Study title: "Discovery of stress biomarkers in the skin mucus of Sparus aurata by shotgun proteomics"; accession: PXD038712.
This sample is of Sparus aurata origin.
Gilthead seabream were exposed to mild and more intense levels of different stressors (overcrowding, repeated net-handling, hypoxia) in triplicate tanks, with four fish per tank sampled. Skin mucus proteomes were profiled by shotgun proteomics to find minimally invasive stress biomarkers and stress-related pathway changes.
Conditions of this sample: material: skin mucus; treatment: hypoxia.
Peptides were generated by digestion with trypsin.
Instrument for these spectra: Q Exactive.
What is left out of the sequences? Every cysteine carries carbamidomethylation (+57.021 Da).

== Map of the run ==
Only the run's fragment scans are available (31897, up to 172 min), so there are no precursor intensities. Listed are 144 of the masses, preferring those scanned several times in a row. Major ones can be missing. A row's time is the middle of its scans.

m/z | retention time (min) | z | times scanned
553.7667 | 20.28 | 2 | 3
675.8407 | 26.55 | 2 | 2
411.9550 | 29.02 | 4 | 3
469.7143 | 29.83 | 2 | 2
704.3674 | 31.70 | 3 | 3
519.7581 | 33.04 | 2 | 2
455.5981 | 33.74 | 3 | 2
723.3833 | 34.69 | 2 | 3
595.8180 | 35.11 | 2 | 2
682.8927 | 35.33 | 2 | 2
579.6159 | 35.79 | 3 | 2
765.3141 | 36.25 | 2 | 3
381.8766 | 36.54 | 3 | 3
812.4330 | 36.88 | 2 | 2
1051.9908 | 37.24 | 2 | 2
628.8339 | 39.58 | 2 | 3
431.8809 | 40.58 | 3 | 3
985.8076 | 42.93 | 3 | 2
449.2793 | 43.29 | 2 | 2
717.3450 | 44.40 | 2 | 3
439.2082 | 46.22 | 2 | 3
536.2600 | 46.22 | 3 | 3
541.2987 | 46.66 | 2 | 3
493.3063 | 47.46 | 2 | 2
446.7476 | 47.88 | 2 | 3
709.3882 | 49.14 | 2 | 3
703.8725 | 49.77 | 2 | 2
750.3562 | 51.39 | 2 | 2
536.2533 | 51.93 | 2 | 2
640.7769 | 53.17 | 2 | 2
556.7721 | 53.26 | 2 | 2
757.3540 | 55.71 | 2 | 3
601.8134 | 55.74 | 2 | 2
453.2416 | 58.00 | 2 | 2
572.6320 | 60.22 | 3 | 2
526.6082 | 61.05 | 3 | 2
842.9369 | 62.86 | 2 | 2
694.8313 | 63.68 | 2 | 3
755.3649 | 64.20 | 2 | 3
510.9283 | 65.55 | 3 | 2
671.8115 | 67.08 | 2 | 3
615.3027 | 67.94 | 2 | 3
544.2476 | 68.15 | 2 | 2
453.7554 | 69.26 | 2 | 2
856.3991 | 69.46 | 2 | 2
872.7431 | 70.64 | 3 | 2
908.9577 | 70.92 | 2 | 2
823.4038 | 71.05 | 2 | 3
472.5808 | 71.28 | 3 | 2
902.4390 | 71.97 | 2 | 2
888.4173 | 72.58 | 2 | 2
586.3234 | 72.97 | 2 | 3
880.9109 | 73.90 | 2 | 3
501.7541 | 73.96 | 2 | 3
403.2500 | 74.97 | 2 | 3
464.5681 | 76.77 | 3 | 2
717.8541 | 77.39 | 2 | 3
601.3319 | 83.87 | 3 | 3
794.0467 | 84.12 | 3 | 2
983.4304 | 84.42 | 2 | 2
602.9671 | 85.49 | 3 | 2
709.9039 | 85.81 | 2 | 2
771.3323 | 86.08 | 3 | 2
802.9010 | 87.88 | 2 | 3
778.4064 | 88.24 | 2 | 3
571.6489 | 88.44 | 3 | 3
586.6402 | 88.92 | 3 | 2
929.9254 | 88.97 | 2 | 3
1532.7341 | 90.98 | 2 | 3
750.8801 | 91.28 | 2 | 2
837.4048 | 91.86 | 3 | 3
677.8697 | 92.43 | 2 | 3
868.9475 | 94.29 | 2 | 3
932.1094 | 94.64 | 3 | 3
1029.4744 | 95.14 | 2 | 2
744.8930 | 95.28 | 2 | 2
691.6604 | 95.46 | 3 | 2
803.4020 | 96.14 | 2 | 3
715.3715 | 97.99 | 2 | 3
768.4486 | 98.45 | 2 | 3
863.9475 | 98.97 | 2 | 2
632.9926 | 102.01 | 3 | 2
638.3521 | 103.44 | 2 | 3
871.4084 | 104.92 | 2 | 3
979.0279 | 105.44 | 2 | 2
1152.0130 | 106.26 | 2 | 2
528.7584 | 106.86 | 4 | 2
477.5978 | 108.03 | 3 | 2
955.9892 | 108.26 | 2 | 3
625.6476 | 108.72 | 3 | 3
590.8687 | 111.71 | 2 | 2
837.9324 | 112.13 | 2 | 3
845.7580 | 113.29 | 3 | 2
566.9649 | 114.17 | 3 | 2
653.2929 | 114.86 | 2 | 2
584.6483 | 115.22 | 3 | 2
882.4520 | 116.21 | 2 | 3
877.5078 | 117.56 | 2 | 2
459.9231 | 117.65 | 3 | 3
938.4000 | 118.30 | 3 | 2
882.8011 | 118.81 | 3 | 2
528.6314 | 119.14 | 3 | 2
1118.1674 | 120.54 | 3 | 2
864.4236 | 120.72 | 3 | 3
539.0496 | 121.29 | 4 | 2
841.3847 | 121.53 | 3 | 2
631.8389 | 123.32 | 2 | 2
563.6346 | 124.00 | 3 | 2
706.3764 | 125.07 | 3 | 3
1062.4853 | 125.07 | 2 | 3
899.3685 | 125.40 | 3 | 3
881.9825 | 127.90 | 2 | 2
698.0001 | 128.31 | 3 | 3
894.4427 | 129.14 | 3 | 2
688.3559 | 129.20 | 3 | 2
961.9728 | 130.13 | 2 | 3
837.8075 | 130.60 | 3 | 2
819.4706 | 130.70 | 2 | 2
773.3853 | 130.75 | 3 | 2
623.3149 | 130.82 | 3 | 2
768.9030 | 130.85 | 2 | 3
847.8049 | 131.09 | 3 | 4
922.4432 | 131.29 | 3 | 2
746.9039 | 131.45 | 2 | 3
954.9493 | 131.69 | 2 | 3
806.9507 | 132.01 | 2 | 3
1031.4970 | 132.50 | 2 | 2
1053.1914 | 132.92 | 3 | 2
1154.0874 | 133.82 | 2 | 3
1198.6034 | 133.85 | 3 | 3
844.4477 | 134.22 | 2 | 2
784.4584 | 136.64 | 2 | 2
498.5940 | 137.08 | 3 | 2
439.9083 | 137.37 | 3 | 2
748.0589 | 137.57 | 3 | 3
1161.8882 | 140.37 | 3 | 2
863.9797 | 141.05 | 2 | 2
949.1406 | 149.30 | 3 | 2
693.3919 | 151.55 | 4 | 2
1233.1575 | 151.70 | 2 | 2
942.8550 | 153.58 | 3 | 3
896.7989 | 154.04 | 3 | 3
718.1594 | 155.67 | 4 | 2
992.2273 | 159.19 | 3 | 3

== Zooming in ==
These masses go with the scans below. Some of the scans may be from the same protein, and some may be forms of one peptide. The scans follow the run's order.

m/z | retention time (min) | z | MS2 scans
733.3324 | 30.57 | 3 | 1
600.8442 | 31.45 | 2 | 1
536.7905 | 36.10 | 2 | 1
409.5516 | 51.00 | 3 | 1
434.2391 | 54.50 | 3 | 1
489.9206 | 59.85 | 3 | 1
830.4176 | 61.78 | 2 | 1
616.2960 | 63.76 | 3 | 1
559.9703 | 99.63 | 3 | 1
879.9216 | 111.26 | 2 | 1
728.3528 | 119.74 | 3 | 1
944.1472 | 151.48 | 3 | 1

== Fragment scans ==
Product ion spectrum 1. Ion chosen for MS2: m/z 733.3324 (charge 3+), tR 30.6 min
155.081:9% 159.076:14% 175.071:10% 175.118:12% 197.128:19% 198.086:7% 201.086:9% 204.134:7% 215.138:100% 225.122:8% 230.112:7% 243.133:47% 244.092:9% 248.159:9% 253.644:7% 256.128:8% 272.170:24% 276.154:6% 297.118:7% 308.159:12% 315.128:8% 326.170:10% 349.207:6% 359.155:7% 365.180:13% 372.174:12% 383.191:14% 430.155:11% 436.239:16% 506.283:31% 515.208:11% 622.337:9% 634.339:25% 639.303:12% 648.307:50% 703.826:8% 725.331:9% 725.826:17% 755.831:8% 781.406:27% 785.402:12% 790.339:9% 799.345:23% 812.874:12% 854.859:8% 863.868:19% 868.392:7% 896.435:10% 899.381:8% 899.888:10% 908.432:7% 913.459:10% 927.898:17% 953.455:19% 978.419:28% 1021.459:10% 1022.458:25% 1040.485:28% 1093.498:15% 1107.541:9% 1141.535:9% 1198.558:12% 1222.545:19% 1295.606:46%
Best match: SSRDQGGSQPGTSGDFGAPHPR, fairly high, 90%
Protein: Insulin-like growth factor 2 mRNA binding protein 2a (IGF2BP2, A0A671Z1L5)
Fragment ions:
m/z 175.071: b2
m/z 175.118: y1
m/z 253.644: y4++
m/z 256.128: internal PGT
m/z 272.170: y2
m/z 506.283: y4
m/z 515.208: internal PGTSGD
m/z 634.339: y6
m/z 639.303: y13-H2O++
m/z 648.307: y13++
m/z 703.826: y14-NH3++
m/z 781.406: y7
m/z 812.874: y17++
m/z 868.392: y18-NH3++
m/z 896.435: y8
m/z 953.455: y9
m/z 1040.485: y10
m/z 1141.535: y11
m/z 1198.558: y12
m/z 1295.606: y13

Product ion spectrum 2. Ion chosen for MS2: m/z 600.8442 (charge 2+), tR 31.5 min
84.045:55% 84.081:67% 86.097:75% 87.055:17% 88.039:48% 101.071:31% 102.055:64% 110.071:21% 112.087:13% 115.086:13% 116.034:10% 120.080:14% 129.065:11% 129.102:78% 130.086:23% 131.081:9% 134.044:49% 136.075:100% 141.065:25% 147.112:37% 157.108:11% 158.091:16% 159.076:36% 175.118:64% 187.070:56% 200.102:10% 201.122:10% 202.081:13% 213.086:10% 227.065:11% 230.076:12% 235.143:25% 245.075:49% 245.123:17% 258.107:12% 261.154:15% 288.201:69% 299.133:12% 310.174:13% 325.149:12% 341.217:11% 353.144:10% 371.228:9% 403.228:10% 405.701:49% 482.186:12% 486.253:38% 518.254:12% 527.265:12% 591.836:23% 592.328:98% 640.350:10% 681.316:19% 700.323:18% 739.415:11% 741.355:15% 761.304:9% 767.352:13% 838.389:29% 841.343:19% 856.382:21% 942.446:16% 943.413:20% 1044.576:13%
Best match: RGNAQIVSLSR, high, 99%
Protein: Metalloendopeptidase (LOC115580129, A0A671UL10)
Fragment ions:
m/z 84.045: immonium Q-NH3
m/z 86.097: immonium L/I
m/z 87.055: immonium N
m/z 101.071: immonium Q
m/z 112.087: immonium R-NH3
m/z 157.108: y1-H2O
m/z 158.091: y1-NH3
m/z 175.118: y1
m/z 245.123: y2-NH3
m/z 527.265: b5
m/z 591.836: p-H2O++
m/z 592.328: p-NH3++
m/z 640.350: b6
m/z 739.415: b7
m/z 1044.576: y10

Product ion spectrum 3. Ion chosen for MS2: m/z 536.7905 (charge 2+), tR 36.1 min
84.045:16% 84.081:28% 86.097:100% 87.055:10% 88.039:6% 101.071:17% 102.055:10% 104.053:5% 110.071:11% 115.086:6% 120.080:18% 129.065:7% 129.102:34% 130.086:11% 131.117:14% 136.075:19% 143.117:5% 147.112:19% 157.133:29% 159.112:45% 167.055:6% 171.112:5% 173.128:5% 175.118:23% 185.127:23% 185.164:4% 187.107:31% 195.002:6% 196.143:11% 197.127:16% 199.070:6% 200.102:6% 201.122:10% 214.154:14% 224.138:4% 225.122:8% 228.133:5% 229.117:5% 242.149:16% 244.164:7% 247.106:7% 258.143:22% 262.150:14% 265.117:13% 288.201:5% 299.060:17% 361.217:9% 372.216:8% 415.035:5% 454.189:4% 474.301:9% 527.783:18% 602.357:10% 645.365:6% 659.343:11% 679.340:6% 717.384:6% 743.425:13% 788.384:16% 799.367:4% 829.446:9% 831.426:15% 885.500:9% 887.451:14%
Best match: ALVENEQLR selected as M+1, medium, 70%; or other, very low, 30%
Protein: Huntingtin-interacting protein 1-related protein (HIP1R, A0A671UVC0), if the peptide is right
Fragment ions:
m/z 84.045: immonium E-H2O
m/z 86.097: immonium L/I
m/z 87.055: immonium N
m/z 101.071: immonium Q
m/z 102.055: immonium E
m/z 157.133: a2
m/z 175.118: y1
m/z 185.127: b2
m/z 288.201: y2
m/z 659.343: y5
m/z 788.384: y6
m/z 887.451: y7

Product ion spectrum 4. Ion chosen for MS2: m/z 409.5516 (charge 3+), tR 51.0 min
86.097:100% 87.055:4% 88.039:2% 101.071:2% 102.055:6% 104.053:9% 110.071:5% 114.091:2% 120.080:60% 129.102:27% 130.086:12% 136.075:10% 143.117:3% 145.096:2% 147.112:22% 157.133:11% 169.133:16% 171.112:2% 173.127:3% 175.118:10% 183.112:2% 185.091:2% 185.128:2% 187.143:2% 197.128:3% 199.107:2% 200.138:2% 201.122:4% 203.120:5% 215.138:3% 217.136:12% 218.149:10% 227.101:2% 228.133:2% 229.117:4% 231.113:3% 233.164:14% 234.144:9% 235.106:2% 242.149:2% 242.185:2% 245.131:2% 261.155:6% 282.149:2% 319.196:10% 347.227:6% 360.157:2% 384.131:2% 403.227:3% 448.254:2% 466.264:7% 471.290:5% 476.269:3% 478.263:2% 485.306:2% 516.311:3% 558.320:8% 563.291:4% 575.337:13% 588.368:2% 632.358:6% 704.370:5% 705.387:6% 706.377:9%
Best match: LKEENFFTAK, high, 99%
Protein: Insulin-like growth factor 2 mRNA binding protein 2a (IGF2BP2, A0A671Z1L5)
Fragment ions:
m/z 86.097: immonium L/I
m/z 87.055: immonium N
m/z 102.055: immonium E
m/z 120.080: immonium F
m/z 129.102: y1-H2O
m/z 130.086: y1-NH3
m/z 147.112: y1
m/z 200.138: y2-H2O
m/z 201.122: y2-NH3
m/z 218.149: y2
m/z 242.185: b2
m/z 319.196: y3
m/z 448.254: y4-H2O
m/z 466.264: y4

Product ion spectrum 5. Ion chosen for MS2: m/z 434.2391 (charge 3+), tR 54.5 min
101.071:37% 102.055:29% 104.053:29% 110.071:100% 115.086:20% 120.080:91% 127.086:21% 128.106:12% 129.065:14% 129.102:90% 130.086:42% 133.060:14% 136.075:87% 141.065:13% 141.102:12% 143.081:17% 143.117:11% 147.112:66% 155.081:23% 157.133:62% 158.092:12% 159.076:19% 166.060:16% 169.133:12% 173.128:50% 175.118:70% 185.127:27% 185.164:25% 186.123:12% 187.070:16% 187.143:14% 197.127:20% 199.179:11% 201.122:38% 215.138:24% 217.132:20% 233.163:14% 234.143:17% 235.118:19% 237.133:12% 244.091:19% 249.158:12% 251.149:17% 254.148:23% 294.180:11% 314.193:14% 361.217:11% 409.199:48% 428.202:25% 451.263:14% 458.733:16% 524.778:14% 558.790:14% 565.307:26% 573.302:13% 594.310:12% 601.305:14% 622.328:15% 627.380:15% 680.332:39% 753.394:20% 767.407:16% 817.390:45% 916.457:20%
Best match: LASIVHDYVQR, high, 99%
Protein: Caspase-8 (casp8, A0A671TXT9)
Fragment ions:
m/z 101.071: immonium Q
m/z 110.071: immonium H
m/z 136.075: immonium Y
m/z 157.133: a2
m/z 158.092: y1-NH3
m/z 175.118: y1
m/z 185.127: b2
m/z 254.148: b3-H2O
m/z 409.199: y6++
m/z 458.733: y7++
m/z 558.790: y9++
m/z 565.307: y4
m/z 594.310: y10++
m/z 680.332: y5
m/z 817.390: y6
m/z 916.457: y7

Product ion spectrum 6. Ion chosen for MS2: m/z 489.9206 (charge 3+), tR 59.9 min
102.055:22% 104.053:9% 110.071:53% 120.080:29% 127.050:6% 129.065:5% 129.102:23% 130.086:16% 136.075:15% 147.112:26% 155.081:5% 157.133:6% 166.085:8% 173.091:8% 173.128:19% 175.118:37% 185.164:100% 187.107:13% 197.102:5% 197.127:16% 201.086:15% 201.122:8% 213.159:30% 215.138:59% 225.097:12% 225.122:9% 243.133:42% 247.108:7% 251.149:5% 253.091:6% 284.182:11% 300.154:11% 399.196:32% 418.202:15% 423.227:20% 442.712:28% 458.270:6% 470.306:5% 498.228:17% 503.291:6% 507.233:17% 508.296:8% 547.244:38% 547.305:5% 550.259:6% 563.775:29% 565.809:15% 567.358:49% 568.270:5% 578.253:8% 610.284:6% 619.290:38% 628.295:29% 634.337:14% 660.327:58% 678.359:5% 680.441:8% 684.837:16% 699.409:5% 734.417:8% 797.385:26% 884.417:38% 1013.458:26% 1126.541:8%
Best match: VLELESHLENER, high, 99%
Protein: Huntingtin-interacting protein 1-related protein (HIP1R, A0A671UVC0)
Fragment ions:
m/z 102.055: immonium E
m/z 110.071: immonium H
m/z 175.118: y1
m/z 185.164: a2
m/z 197.102: internal SH-CO
m/z 213.159: b2
m/z 215.138: internal LE-CO
m/z 225.097: internal SH
m/z 225.122: internal LE-H2O
m/z 243.133: internal LE
m/z 251.149: internal HL
m/z 399.196: y6++
m/z 418.202: y3
m/z 442.712: y7++
m/z 498.228: y8-H2O++
m/z 507.233: y8++
m/z 547.244: y4
m/z 563.775: y9++
m/z 619.290: y10-H2O++
m/z 628.295: y10++
m/z 660.327: y5
m/z 684.837: y11++
m/z 797.385: y6
m/z 884.417: y7
m/z 1013.458: y8
m/z 1126.541: y9

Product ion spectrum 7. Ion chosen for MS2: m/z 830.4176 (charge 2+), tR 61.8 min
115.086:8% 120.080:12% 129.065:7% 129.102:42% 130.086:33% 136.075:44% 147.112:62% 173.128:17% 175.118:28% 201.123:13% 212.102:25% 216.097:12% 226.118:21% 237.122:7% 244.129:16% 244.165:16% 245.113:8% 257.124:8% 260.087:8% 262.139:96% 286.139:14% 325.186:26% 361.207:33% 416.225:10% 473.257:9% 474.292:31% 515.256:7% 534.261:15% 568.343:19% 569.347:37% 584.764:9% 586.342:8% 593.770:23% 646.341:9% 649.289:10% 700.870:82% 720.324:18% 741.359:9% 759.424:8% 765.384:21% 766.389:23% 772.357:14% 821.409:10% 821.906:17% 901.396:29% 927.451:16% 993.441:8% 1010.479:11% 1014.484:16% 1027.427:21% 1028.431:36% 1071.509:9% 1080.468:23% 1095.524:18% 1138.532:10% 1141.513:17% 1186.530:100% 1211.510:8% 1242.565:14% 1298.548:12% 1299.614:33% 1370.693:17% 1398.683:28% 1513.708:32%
Best match: GSDVRQEELGDLVDK, fairly high, 90%
Protein: Huntingtin-interacting protein 1-related protein (HIP1R, A0A671UVC0)
Fragment ions:
m/z 129.102: y1-H2O
m/z 130.086: y1-NH3
m/z 147.112: y1
m/z 244.129: y2-H2O
m/z 245.113: y2-NH3
m/z 260.087: b3
m/z 262.139: y2
m/z 286.139: internal LGD
m/z 361.207: y3
m/z 474.292: y4
m/z 515.256: b5
m/z 584.764: b11-H2O++
m/z 593.770: b11++
m/z 646.341: y6
m/z 700.870: y12++
m/z 759.424: y7
m/z 772.357: b7
m/z 821.409: p-H2O++
m/z 821.906: p-H2O++ isotope
m/z 901.396: b8
m/z 1014.484: b9
m/z 1071.509: b10
m/z 1186.530: b11
m/z 1299.614: b12
m/z 1370.693: a13
m/z 1398.683: b13
m/z 1513.708: b14

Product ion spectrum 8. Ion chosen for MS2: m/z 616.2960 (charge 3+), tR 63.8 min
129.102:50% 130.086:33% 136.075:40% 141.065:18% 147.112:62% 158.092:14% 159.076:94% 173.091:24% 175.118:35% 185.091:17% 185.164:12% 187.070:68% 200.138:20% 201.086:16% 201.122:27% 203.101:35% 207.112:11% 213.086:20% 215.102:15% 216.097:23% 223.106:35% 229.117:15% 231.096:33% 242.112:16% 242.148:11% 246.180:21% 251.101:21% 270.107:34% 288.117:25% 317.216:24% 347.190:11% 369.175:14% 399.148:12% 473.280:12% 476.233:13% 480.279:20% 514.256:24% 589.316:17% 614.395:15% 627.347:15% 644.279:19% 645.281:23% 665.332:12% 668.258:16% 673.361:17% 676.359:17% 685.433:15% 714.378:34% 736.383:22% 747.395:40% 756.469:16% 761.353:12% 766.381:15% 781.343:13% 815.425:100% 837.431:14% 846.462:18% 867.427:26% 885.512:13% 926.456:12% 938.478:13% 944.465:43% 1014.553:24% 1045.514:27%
Best match: NAEHESLQTTFIEAEK, fairly high, 90%
Protein: Huntingtin-interacting protein 1-related protein (HIP1R, A0A671UVC0)
Fragment ions:
m/z 129.102: y1-H2O
m/z 130.086: y1-NH3
m/z 147.112: y1
m/z 158.092: a2
m/z 347.190: y3
m/z 476.233: y4
m/z 589.316: y5
m/z 668.258: b6
m/z 736.383: y6
m/z 781.343: b7
m/z 837.431: y7
m/z 938.478: y8

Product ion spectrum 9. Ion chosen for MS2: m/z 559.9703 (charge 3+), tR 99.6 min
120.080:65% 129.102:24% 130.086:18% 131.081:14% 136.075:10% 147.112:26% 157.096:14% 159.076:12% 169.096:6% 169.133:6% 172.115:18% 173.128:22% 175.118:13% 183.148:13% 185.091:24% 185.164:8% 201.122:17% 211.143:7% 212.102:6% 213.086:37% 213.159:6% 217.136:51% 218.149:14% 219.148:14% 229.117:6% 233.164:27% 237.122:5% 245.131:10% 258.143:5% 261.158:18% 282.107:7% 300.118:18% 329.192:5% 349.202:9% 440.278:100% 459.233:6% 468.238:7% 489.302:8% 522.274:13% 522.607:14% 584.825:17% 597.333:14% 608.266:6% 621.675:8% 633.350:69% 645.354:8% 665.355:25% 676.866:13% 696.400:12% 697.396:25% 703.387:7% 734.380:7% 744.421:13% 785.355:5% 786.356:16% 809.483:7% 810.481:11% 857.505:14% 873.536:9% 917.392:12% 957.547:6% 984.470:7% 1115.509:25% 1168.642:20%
Best match: LPDSPPNFLHAASLAK, high, 99%
Protein: Huntingtin-interacting protein 1-related protein (HIP1R, A0A671UVC0)
Fragment ions:
m/z 120.080: immonium F
m/z 129.102: y1-H2O
m/z 130.086: y1-NH3
m/z 147.112: y1
m/z 183.148: a2
m/z 201.122: y2-NH3
m/z 211.143: b2
m/z 218.149: y2
m/z 282.107: internal PDS-H2O
m/z 300.118: internal PDS
m/z 349.202: y7++
m/z 489.302: y5
m/z 522.274: y15+++
m/z 522.607: y15+++ isotope
m/z 584.825: y11++
m/z 608.266: internal PDSPPN
m/z 633.350: y12++
m/z 676.866: y13++
m/z 697.396: y7
m/z 734.380: y14++
m/z 810.481: y8
m/z 957.547: y9
m/z 1168.642: y11

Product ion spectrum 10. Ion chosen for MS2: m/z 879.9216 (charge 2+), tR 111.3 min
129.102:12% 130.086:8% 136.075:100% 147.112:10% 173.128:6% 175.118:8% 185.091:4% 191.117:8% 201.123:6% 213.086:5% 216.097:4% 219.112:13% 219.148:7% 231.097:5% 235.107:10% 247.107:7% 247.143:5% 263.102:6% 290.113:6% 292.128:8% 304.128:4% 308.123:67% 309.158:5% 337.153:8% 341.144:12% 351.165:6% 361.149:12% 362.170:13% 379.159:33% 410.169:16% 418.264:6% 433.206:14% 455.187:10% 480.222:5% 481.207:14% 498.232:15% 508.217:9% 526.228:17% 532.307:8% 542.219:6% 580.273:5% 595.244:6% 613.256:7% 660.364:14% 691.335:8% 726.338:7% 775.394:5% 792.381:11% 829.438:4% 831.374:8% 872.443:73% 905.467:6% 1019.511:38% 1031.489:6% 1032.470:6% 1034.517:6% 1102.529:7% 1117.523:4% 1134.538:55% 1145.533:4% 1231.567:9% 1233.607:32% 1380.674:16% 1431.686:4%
Best match: SGYAFVDFPDQNSAIK, high, 99%
Protein: Insulin-like growth factor 2 mRNA binding protein 2a (IGF2BP2, A0A671Z1L5)
Fragment ions:
m/z 129.102: y1-H2O
m/z 130.086: y1-NH3
m/z 136.075: immonium Y
m/z 147.112: y1
m/z 185.091: internal PD-CO
m/z 191.117: internal AF-CO
m/z 213.086: internal PD
m/z 219.112: internal AF
m/z 219.148: internal FV-CO
m/z 235.107: internal YA
m/z 247.143: internal FV
m/z 263.102: internal DF
m/z 290.113: b3-H2O
m/z 292.128: internal GYA
m/z 308.123: b3
m/z 341.144: internal PDQ
m/z 351.165: a4
m/z 361.149: b4-H2O
m/z 362.170: internal FVD
m/z 379.159: b4
m/z 418.264: y4
m/z 433.206: internal AFVD
m/z 455.187: internal PDQN
m/z 498.232: a5
m/z 508.217: b5-H2O
m/z 526.228: b5
m/z 532.307: y5
m/z 542.219: internal PDQNS
m/z 613.256: internal PDQNSA
m/z 660.364: y6
m/z 775.394: y7
m/z 872.443: y8
m/z 1019.511: y9
m/z 1134.538: y10
m/z 1233.607: y11
m/z 1380.674: y12

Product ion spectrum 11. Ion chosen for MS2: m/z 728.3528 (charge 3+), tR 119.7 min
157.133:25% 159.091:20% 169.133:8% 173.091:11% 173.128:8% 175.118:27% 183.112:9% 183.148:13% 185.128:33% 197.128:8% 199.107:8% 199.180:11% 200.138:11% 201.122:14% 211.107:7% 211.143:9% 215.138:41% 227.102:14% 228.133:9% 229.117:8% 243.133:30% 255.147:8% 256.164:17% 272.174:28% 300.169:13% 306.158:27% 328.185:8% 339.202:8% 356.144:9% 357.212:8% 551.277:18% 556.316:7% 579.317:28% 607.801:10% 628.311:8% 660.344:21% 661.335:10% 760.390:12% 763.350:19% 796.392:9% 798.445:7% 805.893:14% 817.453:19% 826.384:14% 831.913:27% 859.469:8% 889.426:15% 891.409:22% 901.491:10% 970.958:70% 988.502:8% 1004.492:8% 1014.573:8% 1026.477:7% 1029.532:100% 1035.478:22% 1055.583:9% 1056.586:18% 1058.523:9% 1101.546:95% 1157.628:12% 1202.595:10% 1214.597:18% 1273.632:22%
Best match: IEYDAYRVDMEELNLGPR, high, 99%
Protein: AH domain-containing protein (LOC115590491, A0A671TR84)
Fragment ions:
m/z 175.118: y1
m/z 215.138: a2
m/z 243.133: b2
m/z 255.147: y2-NH3
m/z 556.316: y5
m/z 796.392: y13++
m/z 798.445: y7
m/z 831.913: y14++
m/z 889.426: y15++
m/z 970.958: y16++
m/z 1026.477: y17-H2O++
m/z 1035.478: y17++
m/z 1058.523: y9

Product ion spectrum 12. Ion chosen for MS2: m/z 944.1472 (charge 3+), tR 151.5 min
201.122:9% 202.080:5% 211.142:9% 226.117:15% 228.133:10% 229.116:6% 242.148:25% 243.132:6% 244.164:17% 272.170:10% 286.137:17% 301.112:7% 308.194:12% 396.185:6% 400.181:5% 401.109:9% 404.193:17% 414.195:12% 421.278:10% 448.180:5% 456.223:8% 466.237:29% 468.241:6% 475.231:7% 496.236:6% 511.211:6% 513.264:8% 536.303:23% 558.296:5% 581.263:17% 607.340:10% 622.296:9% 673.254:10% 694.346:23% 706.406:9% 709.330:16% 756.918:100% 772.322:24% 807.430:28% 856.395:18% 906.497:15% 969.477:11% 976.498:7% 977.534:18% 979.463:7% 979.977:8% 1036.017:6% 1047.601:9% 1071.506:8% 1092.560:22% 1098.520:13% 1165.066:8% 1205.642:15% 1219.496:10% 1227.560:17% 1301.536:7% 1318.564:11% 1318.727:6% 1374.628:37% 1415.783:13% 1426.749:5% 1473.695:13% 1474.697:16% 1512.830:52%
Best match: SNDPQMVGENFVPPLLDAVLIDYQR, fairly high, 90%
Protein: Exportin-1 (XPO1, A0A671VQ77)
Fragment ions:
m/z 201.122: internal LD-CO
m/z 202.080: b2
m/z 211.142: internal PL
m/z 226.117: internal PQ
m/z 229.116: internal LD
m/z 286.137: internal VGE
m/z 301.112: internal GEN
m/z 308.194: internal PPL
m/z 400.181: internal VGEN
m/z 421.278: internal PPLL
m/z 448.180: internal GENF
m/z 456.223: internal PQMV
m/z 466.237: y3
m/z 536.303: internal PPLLD
m/z 581.263: y4
m/z 607.340: internal PPLLDA
m/z 673.254: b6
m/z 694.346: y5
m/z 756.918: y13++
m/z 772.322: b7
m/z 807.430: y6
m/z 906.497: y7
m/z 977.534: y8
m/z 1092.560: y9
m/z 1205.642: y10
m/z 1219.496: b11
m/z 1301.536: b12-NH3
m/z 1318.564: b12
m/z 1318.727: y11
m/z 1415.783: y12
m/z 1512.830: y13

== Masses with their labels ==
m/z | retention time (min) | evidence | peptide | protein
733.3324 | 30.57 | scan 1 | SSRDQGGSQPGTSGDFGAPHPR | IGF2BP2
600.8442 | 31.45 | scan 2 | RGNAQIVSLSR | Metalloendopeptidase (A0A671UL10)
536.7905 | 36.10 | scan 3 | ALVENEQLR selected as M+1 (uncertain) | HIP1R, if the peptide is right
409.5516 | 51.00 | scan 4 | LKEENFFTAK | IGF2BP2
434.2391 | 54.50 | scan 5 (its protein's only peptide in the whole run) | LASIVHDYVQR | casp8 (rests on one peptide)
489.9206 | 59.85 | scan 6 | VLELESHLENER | HIP1R
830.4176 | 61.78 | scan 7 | GSDVRQEELGDLVDK | HIP1R
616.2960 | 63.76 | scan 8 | NAEHESLQTTFIEAEK | HIP1R
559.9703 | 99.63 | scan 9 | LPDSPPNFLHAASLAK | HIP1R
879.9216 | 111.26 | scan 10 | SGYAFVDFPDQNSAIK | IGF2BP2
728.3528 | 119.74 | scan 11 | IEYDAYRVDMEELNLGPR | AH domain-containing protein (A0A671TR84)
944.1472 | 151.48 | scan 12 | SNDPQMVGENFVPPLLDAVLIDYQR | XPO1

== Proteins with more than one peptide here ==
- Scans 1, 4 and 10: 3 peptides of Insulin-like growth factor 2 mRNA binding protein 2a (IGF2BP2, A0A671Z1L5). These scans cover residues 37-52, 174-195 and 505-514 of its 610 residues.
- Scans 6, 7, 8 and 9: 4 peptides of Huntingtin-interacting protein 1-related protein (HIP1R, A0A671UVC0). These scans cover residues 282-297, 425-440, 782-796 and 989-1000 of its 1069 residues. Scan 3 may belong here too.